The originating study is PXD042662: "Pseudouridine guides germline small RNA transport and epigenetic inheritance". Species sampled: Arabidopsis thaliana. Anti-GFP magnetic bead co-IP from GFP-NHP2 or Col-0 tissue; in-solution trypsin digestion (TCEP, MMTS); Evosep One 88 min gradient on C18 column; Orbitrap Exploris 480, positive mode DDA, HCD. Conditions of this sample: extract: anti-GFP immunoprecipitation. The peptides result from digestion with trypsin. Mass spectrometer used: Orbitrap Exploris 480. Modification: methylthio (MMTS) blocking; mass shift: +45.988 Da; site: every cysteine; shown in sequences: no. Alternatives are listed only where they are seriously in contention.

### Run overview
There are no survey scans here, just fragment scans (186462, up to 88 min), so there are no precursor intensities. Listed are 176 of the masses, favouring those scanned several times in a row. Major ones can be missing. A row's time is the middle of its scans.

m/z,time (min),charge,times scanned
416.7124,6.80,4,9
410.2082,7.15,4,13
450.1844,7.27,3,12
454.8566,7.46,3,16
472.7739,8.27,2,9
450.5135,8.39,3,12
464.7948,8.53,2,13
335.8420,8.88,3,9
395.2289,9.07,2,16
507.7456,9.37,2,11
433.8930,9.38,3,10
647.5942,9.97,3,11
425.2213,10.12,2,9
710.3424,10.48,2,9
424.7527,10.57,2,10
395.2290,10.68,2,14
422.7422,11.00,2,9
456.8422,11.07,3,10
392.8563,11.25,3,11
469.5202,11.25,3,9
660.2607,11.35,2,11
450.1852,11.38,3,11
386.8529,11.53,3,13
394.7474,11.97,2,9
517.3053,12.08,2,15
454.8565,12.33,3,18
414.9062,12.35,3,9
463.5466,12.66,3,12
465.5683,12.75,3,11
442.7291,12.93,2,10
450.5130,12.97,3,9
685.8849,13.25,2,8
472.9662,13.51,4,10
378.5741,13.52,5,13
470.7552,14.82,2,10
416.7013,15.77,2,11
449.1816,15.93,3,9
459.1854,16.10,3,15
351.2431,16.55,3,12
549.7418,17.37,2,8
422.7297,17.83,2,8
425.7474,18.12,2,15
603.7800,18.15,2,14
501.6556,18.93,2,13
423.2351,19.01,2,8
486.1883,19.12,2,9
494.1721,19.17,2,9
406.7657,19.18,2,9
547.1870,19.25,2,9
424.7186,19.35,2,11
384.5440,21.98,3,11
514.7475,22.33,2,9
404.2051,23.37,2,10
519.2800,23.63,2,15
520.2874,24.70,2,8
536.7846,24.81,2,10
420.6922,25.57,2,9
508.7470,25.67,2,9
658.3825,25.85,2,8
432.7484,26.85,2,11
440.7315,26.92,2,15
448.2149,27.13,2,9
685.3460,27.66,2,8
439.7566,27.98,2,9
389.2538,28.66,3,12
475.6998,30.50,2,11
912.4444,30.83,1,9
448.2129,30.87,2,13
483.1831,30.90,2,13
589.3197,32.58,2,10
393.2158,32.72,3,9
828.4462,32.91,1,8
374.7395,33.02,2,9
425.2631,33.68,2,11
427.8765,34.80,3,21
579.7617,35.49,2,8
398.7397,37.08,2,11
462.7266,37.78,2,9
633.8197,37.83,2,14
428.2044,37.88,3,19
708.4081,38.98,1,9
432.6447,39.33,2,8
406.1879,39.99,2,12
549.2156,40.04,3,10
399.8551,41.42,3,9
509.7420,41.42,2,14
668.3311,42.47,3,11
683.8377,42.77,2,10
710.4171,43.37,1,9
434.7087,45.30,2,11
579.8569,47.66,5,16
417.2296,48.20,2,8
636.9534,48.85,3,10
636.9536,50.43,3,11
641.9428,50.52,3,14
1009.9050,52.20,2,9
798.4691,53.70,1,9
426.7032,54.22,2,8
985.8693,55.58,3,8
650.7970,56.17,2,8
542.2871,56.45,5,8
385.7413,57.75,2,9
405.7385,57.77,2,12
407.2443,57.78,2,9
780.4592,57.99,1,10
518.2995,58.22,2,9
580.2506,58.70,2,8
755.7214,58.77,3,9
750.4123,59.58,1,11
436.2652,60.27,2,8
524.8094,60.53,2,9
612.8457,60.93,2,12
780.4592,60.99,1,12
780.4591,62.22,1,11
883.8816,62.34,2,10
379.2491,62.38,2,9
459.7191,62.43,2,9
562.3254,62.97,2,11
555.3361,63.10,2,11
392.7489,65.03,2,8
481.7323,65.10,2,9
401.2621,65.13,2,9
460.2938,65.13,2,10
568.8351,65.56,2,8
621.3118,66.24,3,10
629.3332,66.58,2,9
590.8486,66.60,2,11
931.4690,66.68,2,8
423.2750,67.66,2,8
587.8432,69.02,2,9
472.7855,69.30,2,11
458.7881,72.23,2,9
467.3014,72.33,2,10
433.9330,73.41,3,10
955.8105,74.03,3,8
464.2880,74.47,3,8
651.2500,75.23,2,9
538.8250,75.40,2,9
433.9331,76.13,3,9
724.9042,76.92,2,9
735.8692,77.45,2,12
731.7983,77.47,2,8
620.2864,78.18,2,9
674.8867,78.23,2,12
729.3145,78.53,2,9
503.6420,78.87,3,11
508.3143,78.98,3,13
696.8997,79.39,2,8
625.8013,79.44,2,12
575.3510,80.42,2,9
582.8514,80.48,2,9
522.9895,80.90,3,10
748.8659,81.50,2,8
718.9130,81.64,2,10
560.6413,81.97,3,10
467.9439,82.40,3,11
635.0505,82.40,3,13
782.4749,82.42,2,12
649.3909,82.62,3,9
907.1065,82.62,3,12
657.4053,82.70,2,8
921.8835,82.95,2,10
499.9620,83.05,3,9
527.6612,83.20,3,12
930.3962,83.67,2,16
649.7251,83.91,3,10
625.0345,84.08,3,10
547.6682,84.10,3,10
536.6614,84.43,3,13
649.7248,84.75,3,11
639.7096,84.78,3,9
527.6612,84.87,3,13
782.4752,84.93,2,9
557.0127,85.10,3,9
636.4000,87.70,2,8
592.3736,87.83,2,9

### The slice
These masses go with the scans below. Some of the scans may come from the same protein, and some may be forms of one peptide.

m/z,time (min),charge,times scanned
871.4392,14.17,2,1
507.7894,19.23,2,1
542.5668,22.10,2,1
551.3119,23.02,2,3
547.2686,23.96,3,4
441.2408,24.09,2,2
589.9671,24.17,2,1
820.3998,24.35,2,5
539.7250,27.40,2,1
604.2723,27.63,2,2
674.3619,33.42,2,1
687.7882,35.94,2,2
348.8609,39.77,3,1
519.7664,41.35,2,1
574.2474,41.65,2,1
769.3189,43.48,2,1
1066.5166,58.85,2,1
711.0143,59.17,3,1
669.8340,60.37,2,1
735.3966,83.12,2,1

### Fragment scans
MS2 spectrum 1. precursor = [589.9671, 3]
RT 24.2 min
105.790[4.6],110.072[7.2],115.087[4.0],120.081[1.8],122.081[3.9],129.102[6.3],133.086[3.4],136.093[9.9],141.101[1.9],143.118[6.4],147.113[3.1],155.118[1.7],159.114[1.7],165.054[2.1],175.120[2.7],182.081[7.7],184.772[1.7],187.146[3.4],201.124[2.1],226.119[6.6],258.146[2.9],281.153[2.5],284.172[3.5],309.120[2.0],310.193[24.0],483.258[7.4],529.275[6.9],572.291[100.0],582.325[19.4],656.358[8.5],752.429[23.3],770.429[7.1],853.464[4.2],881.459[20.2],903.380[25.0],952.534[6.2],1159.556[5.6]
Fragment assignments:
  903.380 y9
  752.429 b8
  582.325 b6
  483.258 b5
  110.072 Imm-H
  529.275 y5
  129.102 y1-H2O
  952.534 b10
  284.172 y2
  133.086 b3-H2O²⁺
  147.113 y1
  258.146 GIS internal
  155.118 b1
Putative peptide: [+26.0157]-KAGAEVIGISGDDSASHK
Conf.: 80%

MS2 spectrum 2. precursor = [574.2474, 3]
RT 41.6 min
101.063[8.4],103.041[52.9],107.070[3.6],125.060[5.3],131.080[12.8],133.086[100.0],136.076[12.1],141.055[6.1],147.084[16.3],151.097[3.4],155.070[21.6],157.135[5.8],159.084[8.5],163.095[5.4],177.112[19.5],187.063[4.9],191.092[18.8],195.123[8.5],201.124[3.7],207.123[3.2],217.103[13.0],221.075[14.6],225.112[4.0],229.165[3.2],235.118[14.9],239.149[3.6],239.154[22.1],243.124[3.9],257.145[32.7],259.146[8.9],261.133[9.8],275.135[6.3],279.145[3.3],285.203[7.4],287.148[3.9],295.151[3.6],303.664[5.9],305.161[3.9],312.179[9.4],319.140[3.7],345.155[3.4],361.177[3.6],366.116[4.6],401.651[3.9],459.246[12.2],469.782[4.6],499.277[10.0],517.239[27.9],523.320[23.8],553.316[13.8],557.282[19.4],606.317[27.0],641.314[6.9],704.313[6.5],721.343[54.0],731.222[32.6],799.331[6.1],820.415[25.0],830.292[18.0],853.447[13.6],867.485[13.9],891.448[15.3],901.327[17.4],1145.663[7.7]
Fragment assignments:
  721.343 y5
  731.222 b7
  606.317 y4
  820.415 y6
  830.292 b8
  901.327 b9
  891.448 y7
  459.246 y3
  312.179 y2
  704.313 y5-NH3
  303.664 y4²⁺
  366.116 b7²⁺
  295.151 y2-NH3
  361.177 y5²⁺
Putative peptide: CSGHNADVAVDFFHR
Conf.: 99%

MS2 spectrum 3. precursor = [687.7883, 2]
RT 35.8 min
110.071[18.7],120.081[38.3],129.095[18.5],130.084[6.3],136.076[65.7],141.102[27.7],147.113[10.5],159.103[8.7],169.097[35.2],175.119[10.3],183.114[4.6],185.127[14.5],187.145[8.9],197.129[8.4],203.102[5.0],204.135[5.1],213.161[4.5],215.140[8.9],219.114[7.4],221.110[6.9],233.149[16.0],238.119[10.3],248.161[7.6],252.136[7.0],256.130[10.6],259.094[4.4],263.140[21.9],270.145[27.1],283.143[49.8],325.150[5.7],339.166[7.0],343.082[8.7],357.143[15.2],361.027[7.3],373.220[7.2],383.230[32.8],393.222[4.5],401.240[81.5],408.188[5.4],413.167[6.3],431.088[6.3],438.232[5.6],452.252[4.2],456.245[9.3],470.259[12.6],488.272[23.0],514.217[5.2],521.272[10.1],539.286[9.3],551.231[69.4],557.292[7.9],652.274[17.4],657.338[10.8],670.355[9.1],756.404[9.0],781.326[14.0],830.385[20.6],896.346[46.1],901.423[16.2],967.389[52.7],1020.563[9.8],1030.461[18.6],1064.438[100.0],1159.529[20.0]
Fragment assignments:
  1064.438 y10
  551.231 y5
  136.076 Imm-Y
  967.389 y9
  283.143 a2
  896.346 y8
  120.081 Imm-F
  169.097 PA internal
  141.102 PA-CO internal
  652.274 y6
  781.326 y7
  256.130 TPG internal
  147.113 y1
  238.119 TPG-H2O internal
  248.161 y2
  413.167 PADE internal
  130.084 y1-NH3
  408.188 b3
  514.217 PADET internal
Putative peptide: FYPADETPGCTK
Conf.: 99%

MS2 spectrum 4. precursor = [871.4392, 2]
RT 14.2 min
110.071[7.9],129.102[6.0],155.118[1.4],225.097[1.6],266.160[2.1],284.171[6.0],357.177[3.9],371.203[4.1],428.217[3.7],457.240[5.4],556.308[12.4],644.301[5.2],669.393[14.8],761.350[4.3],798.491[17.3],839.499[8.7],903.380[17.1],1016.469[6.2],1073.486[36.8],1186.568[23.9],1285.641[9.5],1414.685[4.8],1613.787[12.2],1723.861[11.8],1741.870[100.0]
Fragment assignments:
  1741.870 parent
  1073.486 y11
  1186.568 y12
  903.380 y9
  669.393 b7
  556.308 b6
  1613.787 y17
  1285.641 y13
  839.499 b9
  110.071 Imm-H
  1016.469 y10
  129.102 y1-H2O
  284.171 y2
  457.240 b5
  644.301 y6
  1414.685 y14
  371.203 y3
  357.177 GAEV internal
  266.160 y2-H2O
  225.097 SH internal
Putative peptide: KAGAEVIGISGDDSASHK
Conf.: 99%

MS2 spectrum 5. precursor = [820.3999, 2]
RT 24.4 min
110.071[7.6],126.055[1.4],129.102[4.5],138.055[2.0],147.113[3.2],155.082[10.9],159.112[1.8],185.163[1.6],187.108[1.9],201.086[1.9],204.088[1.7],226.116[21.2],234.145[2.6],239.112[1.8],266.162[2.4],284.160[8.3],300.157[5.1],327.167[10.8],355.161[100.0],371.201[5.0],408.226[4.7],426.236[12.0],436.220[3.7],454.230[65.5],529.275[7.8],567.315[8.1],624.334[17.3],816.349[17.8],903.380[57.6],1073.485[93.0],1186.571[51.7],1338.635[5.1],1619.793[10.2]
Compared with scan 4, the neutral mass is about 102.08 Da lighter. The peaks in common include scan 4's y3, y9, y11 and y12. Shifted by that mass: that scan's b5 to 355.161 (b4 here), b6 to 454.230 (b5 here), b7 to 567.315 (b6 here).
Fragment assignments:
  355.161 b4
  1073.485 y11
  454.230 b5
  903.380 y9
  1186.571 y12
  226.116 b3
  816.349 y8
  624.334 b7
  426.236 a5
  155.082 b2
  327.167 a4
  567.315 b6
  529.275 y5
  110.071 Imm-H
  300.157 AEV internal
  371.201 y3
  129.102 y1-H2O
  436.220 b5-H2O
  147.113 y1
  266.162 y2-H2O
  201.086 AE internal
Putative peptide: [+26.0157]-AGAEVIGISGDDSASHK
Conf.: 90%

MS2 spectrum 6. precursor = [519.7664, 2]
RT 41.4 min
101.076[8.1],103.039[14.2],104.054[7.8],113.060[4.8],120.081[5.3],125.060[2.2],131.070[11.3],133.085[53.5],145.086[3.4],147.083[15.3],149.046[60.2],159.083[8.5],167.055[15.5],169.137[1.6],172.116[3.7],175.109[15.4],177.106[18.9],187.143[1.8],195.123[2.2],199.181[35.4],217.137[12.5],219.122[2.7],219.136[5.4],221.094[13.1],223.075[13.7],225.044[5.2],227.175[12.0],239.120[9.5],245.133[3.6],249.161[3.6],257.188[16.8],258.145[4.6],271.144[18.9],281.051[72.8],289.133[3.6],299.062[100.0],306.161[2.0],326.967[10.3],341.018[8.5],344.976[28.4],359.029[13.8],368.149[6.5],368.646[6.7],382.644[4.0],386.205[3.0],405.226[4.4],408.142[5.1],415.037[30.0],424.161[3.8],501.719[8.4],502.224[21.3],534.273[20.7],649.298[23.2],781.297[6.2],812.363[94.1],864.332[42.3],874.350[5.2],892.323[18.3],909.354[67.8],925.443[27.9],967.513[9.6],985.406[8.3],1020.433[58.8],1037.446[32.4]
Fragment assignments:
  812.363 y6
  199.181 a2
  925.443 y7
  649.298 y5
  534.273 y4
  227.175 b2
  104.054 Imm-M
  405.226 y3
  289.133 y2-NH3
  306.161 y2
Putative peptide: ILYDEVMR
Conf.: 99%

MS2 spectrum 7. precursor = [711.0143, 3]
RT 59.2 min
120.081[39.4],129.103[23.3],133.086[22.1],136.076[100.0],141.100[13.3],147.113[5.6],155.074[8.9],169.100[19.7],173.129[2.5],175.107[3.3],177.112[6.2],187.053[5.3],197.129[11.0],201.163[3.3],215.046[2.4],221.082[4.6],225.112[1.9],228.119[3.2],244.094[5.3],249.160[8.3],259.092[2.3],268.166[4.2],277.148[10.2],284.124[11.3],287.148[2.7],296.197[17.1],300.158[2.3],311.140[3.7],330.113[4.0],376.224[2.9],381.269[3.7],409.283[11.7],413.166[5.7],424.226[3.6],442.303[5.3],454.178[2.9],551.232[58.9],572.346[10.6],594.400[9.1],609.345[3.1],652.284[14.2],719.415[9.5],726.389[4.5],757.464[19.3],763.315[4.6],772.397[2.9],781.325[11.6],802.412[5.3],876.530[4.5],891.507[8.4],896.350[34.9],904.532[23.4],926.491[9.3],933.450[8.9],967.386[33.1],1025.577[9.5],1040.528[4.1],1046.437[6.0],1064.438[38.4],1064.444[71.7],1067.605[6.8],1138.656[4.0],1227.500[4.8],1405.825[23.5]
Compared with scan 3, this peptide measures about 756.46 Da heavier. The peaks in common include scan 3's y1, y5, y6, y7, y8, y9 and y10.
Fragment assignments:
  136.076 Imm-Y
  551.232 y5
  120.081 Imm-F
  1064.438 y10
  896.350 y8
  967.386 y9
  904.532 b8
  129.103 y1-H2O
  133.086 b3-H2O²⁺
  169.100 b2-NH3
  757.464 b7
  296.197 PVV internal
  652.284 y6
  409.283 PVVL internal
  781.325 y7
  284.124 PAD internal
  197.129 PV internal
  572.346 PVVLY internal
  719.415 PVVLYF internal
  594.400 b6
  933.450 b17-H2O²⁺
  1067.605 b9
  1046.437 y10-H2O
  413.166 PADE internal
  147.113 y1
  1227.500 y11
  763.315 y7-H2O
  876.530 a8
  311.140 YF internal
  424.226 LYF internal
  609.345 b11-H2O²⁺
  376.224 VLY internal
  454.178 y4
Putative peptide: GKPVVLYFYPADETPGCTK
Conf.: 99%

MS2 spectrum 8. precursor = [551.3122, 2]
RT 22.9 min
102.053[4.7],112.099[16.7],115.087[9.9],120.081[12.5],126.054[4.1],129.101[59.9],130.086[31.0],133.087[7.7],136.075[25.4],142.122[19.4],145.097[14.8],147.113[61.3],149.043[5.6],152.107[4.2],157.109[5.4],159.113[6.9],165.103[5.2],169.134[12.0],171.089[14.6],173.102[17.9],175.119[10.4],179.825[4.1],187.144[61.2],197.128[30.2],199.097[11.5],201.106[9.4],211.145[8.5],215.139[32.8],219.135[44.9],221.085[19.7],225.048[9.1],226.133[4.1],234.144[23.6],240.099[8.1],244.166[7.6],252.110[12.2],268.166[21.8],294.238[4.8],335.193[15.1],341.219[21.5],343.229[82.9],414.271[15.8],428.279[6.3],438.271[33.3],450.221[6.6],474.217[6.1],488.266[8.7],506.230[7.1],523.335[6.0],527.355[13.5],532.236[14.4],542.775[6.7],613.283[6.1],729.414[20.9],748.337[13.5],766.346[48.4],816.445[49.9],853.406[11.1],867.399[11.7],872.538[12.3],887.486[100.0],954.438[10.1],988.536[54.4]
Fragment assignments:
  887.486 y9
  343.229 y3
  147.113 y1
  187.144 a2
  129.101 y1-H2O
  988.536 y10
  816.445 y8
  215.139 b2
  130.086 y1-NH3
  197.128 b2-H2O
  268.166 b3-H2O
  729.414 y7
  414.271 y4
  527.355 y5
Putative peptide: ITASSDLAPVK
Conf.: 99%

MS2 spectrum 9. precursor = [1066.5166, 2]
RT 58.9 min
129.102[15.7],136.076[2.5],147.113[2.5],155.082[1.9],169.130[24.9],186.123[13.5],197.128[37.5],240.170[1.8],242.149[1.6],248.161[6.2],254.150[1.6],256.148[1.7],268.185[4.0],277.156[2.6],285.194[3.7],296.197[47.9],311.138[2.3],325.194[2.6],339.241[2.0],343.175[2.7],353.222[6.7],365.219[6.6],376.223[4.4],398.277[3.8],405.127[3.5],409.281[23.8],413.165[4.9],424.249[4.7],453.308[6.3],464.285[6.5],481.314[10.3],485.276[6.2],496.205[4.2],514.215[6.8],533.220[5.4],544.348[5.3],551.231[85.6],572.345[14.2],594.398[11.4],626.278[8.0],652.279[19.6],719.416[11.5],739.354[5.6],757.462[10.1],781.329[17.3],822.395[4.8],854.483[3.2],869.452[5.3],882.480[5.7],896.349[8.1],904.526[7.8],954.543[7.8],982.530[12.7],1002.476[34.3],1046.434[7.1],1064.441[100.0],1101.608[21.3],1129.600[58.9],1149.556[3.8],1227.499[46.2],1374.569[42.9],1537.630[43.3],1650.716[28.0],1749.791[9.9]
Fragment assignments:
  1064.441 y10
  551.231 y5
  296.197 PVV internal
  1227.499 y11
  1537.630 y13
  1374.569 y12
  197.128 PV internal
  1650.716 y14
  409.281 PVVL internal
  652.279 y6
  781.329 y7
  129.102 y1-H2O
  572.345 PVVLY internal
  186.123 b2
  719.416 PVVLYF internal
  594.398 b6
  481.314 b5
  757.462 b7
  1749.791 y15
  896.349 y8
  904.526 b8
  1046.434 y10-H2O
  514.215 PADET internal
  365.219 b4-NH3
  464.285 b5-NH3
  248.161 y2
  533.220 y5-H2O
  413.165 PADE internal
  376.223 VLY internal
  405.127 TPGC internal
  277.156 LY internal
  136.076 Imm-Y
  147.113 y1
  311.138 YF internal
  155.082 PG internal
Putative peptide: GKPVVLYFYPADETPGCTK via the M+1 peak
Conf.: 99%

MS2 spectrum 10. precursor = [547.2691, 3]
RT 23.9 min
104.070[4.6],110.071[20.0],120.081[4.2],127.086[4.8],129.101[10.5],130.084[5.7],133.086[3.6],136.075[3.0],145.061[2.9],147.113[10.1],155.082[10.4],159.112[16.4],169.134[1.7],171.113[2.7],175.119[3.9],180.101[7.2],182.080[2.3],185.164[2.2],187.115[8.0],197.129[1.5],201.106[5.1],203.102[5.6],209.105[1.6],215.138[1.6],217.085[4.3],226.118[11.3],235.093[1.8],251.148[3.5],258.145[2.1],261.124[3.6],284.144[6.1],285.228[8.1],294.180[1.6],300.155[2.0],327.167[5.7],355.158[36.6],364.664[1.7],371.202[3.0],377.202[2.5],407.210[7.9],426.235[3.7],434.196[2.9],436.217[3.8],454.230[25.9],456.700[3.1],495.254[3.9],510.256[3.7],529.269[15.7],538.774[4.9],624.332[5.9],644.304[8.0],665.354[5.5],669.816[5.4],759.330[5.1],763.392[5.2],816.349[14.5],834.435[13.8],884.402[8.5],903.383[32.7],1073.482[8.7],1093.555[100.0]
Same neutral mass as scan 5, in a different charge state. The peaks in common include scan 5's b5, b7, y1, y3, y5, y8, y9 and y11.
Fragment assignments:
  355.158 b4
  903.383 y9
  454.230 b5
  110.071 Imm-H
  529.269 y5
  816.349 y8
  226.118 b3
  129.101 y1-H2O
  155.082 b2
  147.113 y1
  1073.482 y11
  644.304 y6
  624.332 b7
  327.167 a4
  130.084 y1-NH3
  759.330 y7
  127.086 a2
  436.217 b5-H2O
  426.235 a5
  371.202 y3
  145.061 SG internal
  171.113 IG internal
  258.145 GIS internal
  300.155 AEV internal
Putative peptide: [+26.0157]-AGAEVIGISGDDSASHK
Conf.: 90%

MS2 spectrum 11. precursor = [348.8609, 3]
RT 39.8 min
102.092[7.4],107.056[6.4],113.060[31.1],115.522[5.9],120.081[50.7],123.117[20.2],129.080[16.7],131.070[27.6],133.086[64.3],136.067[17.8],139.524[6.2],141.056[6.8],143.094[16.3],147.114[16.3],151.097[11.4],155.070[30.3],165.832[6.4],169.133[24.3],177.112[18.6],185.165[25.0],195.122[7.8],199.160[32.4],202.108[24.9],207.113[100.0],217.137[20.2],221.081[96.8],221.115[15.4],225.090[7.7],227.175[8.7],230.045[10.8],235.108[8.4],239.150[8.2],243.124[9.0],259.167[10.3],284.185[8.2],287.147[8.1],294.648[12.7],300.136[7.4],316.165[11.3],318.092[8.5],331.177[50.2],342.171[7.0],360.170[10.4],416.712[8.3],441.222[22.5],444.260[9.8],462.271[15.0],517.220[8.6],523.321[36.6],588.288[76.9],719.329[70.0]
Fragment assignments:
  588.288 y4
  719.329 y5
  120.081 Imm-F
  185.165 a2
  441.222 y3
  221.115 y3²⁺
  294.648 y4²⁺
  360.170 y5²⁺
  416.712 y6²⁺
Putative peptide: VLLMFHER
Conf.: 98%

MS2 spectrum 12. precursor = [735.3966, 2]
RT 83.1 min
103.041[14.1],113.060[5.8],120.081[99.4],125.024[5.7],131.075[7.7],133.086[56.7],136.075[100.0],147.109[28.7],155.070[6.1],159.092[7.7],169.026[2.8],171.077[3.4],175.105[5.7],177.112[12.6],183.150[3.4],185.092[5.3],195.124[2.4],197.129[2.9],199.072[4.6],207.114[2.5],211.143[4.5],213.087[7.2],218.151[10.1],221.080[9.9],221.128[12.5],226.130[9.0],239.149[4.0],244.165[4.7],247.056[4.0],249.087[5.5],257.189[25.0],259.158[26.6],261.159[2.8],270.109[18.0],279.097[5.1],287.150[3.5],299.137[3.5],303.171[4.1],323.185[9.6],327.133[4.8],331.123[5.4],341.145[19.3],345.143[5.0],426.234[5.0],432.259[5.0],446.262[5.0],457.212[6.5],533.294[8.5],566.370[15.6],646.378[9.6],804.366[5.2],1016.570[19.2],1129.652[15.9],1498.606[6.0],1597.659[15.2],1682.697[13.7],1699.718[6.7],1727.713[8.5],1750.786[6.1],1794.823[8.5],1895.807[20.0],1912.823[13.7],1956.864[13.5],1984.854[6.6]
Fragment assignments:
  341.145 b4
  1016.570 y10
  270.109 b3
  1129.652 y11
  646.378 y6
  533.294 y5
  213.087 b2
  185.092 a2
  446.262 y4
Putative peptide: DPGAIEAAVLSGLEK
Conf.: 90%

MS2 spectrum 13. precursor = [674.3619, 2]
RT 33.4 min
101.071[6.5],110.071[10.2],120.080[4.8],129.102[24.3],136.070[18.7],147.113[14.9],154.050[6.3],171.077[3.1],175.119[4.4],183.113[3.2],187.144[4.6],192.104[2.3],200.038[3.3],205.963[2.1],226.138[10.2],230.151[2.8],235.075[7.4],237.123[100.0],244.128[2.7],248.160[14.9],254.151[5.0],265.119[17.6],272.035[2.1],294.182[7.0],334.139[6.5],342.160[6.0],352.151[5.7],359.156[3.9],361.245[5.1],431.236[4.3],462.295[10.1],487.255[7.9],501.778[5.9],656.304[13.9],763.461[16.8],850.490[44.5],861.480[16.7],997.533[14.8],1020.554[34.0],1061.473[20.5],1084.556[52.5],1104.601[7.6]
Fragment assignments:
  129.102 y1-H2O
  861.480 y7
  147.113 y1
  487.255 b4
  1104.601 y9
  294.182 y2
  120.080 Imm-F
  431.236 y7²⁺
  359.156 b3
  244.128 b2
Putative peptide: KDDKPEDILFK
Conf.: 90%

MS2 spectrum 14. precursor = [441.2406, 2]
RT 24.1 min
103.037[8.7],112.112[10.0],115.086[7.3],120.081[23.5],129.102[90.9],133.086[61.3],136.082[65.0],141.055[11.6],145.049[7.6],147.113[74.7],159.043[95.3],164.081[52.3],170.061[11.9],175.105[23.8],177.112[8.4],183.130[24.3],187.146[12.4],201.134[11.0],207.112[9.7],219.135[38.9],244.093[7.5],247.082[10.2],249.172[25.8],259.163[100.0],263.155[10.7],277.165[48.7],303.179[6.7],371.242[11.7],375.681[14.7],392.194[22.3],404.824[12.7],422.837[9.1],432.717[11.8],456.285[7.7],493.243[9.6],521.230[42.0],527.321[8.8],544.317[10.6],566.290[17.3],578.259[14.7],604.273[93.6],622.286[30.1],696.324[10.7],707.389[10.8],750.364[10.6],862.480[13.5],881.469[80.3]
Fragment assignments:
  604.273 b5-H2O
  129.102 y1-H2O
  881.469 parent
  147.113 y1
  164.081 b1
  277.165 b2
  521.230 b4
  622.286 b5
  249.172 a2
  392.194 b3
  493.243 a4
Putative peptide: [+26.0157]-HIDETLK
Conf.: 85%

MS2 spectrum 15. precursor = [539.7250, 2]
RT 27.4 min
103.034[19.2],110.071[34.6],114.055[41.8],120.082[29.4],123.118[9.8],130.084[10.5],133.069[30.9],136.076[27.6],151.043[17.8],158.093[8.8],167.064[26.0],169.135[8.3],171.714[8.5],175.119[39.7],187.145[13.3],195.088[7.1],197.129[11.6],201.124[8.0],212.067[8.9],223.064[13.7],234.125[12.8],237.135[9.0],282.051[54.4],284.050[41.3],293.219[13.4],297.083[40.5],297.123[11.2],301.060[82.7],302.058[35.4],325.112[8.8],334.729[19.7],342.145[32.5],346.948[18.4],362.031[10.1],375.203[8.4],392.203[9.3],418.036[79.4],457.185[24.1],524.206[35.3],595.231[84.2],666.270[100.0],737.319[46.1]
Fragment assignments:
  666.270 y6
  595.231 y5
  737.319 y7
  114.055 b1
  175.119 y1
  524.206 y4
  342.145 b3
  325.112 b3-NH3
  158.093 y1-NH3
  375.203 y3
Putative peptide: [+42.0106]-ANNAAACAER
Conf.: 99%

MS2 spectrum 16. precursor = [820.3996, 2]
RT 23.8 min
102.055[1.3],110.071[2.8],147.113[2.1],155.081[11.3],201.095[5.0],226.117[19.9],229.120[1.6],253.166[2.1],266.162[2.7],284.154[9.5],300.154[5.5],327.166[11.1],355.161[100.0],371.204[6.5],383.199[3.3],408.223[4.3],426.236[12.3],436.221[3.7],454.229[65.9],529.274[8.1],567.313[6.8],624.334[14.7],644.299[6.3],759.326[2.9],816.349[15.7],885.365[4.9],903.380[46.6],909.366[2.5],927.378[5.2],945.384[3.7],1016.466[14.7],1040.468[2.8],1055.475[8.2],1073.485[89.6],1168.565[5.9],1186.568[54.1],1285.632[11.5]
Same precursor as scan 5. Shared peaks include scan 5's b7, y1, y3, y5, y8, y9, y11 and y12.
Fragment assignments:
  355.161 b4
  1073.485 y11
  454.229 b5
  1186.568 y12
  903.380 y9
  226.117 b3
  816.349 y8
  1016.466 y10
  624.334 b7
  426.236 a5
  1285.632 y13
  155.081 b2
  327.166 a4
  1055.475 y11-H2O
  529.274 y5
  567.313 b6
  371.204 y3
  644.299 y6
  1168.565 y12-H2O
  300.154 AEV internal
  885.365 y9-H2O
  436.221 b5-H2O
  759.326 y7
  110.071 Imm-H
  266.162 y2-H2O
  147.113 y1
  229.120 EV internal
  102.055 Imm-E
Putative peptide: [+26.0157]-AGAEVIGISGDDSASHK
Conf.: 90%

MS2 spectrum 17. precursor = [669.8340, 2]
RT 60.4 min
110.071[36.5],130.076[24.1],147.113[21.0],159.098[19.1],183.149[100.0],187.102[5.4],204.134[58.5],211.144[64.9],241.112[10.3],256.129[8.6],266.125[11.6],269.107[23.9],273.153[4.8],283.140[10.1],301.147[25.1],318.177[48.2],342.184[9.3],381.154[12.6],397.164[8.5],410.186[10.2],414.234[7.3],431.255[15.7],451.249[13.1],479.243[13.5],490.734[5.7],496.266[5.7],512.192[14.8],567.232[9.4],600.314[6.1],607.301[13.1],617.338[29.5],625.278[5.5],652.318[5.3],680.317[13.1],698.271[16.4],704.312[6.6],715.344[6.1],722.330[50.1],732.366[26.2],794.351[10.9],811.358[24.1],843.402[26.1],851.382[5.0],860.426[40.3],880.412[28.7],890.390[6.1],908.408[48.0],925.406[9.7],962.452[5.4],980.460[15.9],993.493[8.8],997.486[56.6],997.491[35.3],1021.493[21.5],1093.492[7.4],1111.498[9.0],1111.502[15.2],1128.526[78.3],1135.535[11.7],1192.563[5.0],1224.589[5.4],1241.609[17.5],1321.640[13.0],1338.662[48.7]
Fragment assignments:
  183.149 a2
  1128.526 y9
  211.144 b2
  204.134 y2
  997.486 y8
  722.330 b6
  1338.662 parent
  318.177 y3
  908.408 b7
  860.426 y7
  110.071 Imm-H
  617.338 y5
  880.412 a7
  732.366 y6
  843.402 y7-NH3
  301.147 y3-NH3
  269.107 MH internal
  1021.493 b8
  147.113 y1
  1241.609 y10
  980.460 y8-NH3
  512.192 MHQD internal
  479.243 b4
  451.249 a4
  607.301 b5
  381.154 HQD internal
  1135.535 b9
  266.125 HQ internal
  241.112 MH-CO internal
  567.232 HQDW internal
  342.184 b3
  1111.498 y9-NH3
  993.493 a8
  397.164 MHQ internal
  414.234 y4-NH3
  704.312 b6-H2O
  600.314 y5-NH3
  890.390 b7-H2O
  715.344 y6-NH3
  490.734 y8-NH3²⁺
  1224.589 y10-NH3
  1192.563 b10
Putative peptide: PIMHQDWLNGK
Conf.: 99%

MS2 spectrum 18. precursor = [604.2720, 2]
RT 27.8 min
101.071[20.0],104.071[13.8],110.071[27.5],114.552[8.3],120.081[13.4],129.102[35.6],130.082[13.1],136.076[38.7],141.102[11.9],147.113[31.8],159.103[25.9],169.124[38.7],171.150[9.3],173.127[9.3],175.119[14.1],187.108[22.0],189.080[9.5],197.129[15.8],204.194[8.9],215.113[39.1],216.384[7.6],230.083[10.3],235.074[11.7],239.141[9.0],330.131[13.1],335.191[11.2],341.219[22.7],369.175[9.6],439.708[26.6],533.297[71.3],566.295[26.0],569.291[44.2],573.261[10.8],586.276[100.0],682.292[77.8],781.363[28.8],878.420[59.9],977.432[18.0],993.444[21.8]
Fragment assignments:
  682.292 y6
  533.297 y5
  878.420 y8
  129.102 y1-H2O
  147.113 y1
  781.363 y7
  439.708 y8²⁺
  187.108 a2
  993.444 y9
  330.131 b3
  335.191 y3
Putative peptide: VDDPVCPTTSK
Conf.: 99%

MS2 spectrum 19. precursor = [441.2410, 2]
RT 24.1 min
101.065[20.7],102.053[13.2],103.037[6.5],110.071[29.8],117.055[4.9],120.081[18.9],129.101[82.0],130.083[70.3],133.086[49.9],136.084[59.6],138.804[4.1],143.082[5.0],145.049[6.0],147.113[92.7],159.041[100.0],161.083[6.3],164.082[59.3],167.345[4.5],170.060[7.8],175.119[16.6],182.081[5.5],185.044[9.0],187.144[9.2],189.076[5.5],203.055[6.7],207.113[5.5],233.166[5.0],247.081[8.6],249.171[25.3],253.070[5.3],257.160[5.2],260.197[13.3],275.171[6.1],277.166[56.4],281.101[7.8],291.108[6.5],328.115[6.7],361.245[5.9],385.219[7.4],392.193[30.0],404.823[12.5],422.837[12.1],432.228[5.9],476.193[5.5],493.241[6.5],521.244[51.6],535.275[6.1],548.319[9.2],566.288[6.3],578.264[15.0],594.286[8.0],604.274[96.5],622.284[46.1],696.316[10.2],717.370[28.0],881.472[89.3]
The same precursor as scan 14 and at about the same time. Shared peaks include scan 14's b1, b2, b3, b5 and y1.
Fragment assignments:
  604.274 b5-H2O
  147.113 y1
  881.472 parent
  129.101 y1-H2O
  164.082 b1
  277.166 b2
  521.244 b4
  622.284 b5
  392.193 b3
  110.071 Imm-H
  249.171 a2
  260.197 y2
  594.286 a5
  493.241 a4
  432.228 parent-H2O²⁺
  361.245 y3
Putative peptide: [+26.0157]-HIDETLK
Conf.: 90%

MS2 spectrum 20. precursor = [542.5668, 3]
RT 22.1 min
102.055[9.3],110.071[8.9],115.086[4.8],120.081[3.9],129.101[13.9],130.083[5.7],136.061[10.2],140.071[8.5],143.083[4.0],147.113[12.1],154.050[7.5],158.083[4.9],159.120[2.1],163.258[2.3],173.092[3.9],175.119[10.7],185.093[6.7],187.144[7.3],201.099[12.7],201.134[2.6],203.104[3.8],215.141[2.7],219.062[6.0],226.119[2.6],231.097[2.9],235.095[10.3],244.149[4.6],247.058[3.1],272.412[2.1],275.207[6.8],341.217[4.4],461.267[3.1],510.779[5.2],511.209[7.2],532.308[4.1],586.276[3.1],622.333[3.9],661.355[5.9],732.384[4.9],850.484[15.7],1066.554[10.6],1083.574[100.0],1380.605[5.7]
Fragment assignments:
  129.101 y1-H2O
  147.113 y1
  102.055 a1
  275.207 y2
  661.355 y6
  732.384 y7
  532.308 y5
  203.104 a2
  461.267 y4
  231.097 b2
Putative peptide: ETPCSAEEAEAADKK via the M+1 peak
Conf.: 90%

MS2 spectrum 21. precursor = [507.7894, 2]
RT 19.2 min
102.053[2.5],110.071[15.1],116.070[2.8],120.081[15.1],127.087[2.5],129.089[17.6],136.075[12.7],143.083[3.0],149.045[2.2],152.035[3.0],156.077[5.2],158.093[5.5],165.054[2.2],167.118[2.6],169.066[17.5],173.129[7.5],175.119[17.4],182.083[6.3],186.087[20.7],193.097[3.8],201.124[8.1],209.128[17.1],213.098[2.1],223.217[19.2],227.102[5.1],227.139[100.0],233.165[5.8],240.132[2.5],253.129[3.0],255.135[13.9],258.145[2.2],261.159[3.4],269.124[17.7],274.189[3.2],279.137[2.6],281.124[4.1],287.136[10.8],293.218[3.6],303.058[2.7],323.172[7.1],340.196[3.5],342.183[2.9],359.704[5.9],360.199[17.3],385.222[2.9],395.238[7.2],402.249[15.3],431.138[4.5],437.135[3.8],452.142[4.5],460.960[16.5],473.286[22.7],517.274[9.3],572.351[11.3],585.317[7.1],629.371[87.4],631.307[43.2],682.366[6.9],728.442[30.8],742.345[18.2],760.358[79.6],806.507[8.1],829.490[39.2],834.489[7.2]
Fragment assignments:
  629.371 y7
  829.490 y9
  728.442 y8
  473.286 y5
  186.087 b2
  269.124 b3-H2O
  175.119 y1
  360.199 y4
  572.351 y6
  287.136 b3
  158.093 a2
  240.132 TVG-H2O internal
  258.145 TVG internal
Putative peptide: GQTVGVIGAGR
Conf.: 99%

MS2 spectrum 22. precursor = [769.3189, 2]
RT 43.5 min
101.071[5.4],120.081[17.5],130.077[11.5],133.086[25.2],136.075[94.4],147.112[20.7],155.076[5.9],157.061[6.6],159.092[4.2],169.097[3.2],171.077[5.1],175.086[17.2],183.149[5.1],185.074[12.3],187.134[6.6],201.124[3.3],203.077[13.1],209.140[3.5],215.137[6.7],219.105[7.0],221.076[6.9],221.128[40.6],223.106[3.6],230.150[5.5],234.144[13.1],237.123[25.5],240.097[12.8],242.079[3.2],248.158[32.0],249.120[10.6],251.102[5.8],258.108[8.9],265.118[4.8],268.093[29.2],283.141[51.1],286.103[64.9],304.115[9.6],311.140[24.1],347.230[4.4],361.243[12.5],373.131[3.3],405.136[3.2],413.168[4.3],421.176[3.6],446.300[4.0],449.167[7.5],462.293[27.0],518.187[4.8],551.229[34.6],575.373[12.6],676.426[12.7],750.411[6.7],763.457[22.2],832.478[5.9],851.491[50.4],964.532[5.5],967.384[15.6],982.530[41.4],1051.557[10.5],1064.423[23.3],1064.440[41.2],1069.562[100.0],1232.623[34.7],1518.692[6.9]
Against scan 3, this peptide measures about 163.06 Da heavier. The peaks in common include that scan's y1, y2, y5, y9 and y10.
Fragment assignments:
  136.075 Imm-Y
  283.141 a2
  1064.440 y10
  551.229 y5
  248.158 y2
  311.140 b2
  147.112 y1
  120.081 Imm-F
  967.384 y9
  230.150 y2-H2O
  413.168 PADE internal
Putative peptide: YFYPADETPGCTK
Conf.: 99%

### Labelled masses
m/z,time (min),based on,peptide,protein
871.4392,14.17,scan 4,KAGAEVIGISGDDSASHK,PRXQ
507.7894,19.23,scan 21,GQTVGVIGAGR,HPR
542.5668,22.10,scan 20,ETPCSAEEAEAADKK via the M+1 peak,SFR2
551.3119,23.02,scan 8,ITASSDLAPVK,PME18
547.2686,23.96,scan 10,[+26.0157]-AGAEVIGISGDDSASHK,PRXQ
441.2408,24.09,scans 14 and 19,[+26.0157]-HIDETLK,PRXQ
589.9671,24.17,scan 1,[+26.0157]-KAGAEVIGISGDDSASHK (uncertain),"PRXQ, if the peptide is right"
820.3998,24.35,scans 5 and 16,[+26.0157]-AGAEVIGISGDDSASHK,PRXQ
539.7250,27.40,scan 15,[+42.0106]-ANNAAACAER,TOL3
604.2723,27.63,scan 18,VDDPVCPTTSK,BGLU22
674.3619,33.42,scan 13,KDDKPEDILFK,TOL3
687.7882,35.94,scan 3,FYPADETPGCTK,PRXQ
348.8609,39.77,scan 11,VLLMFHER,SFR2
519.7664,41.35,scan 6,ILYDEVMR,TKL-1
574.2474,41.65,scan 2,CSGHNADVAVDFFHR,BGLU22
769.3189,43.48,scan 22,YFYPADETPGCTK,PRXQ
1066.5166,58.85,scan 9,GKPVVLYFYPADETPGCTK via the M+1 peak,PRXQ
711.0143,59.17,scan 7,GKPVVLYFYPADETPGCTK,PRXQ
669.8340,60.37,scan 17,PIMHQDWLNGK,-
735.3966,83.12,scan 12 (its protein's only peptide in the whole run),DPGAIEAAVLSGLEK,CXIP4 (rests on one peptide)

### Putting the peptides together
- Scans 2 and 18: 2 peptides of Beta-glucosidase 22 (BGLU22, Q9C8Y9). These scans cover residues 25-35 and 81-95 of its 524 residues.
- Scans 3, 4, 5, 7, 9, 10, 14, 16, 19 and 22: 6 peptides of Peroxiredoxin Q, chloroplastic (PRXQ, Q9LU86). These scans cover residues 95-113, 127-144 and 205-211 of its 216 residues. Scan 1 may belong here too.
- Scans 11 and 20: 2 peptides of Galactolipid galactosyltransferase SFR2, chloroplastic (SFR2, Q93Y07). These scans cover residues 86-100 and 410-417 of its 622 residues.
- Scans 13 and 15: 2 peptides of TOM1-like protein 3 (TOL3, Q9LPL6). These scans cover residues 2-11 and 470-480 of its 506 residues.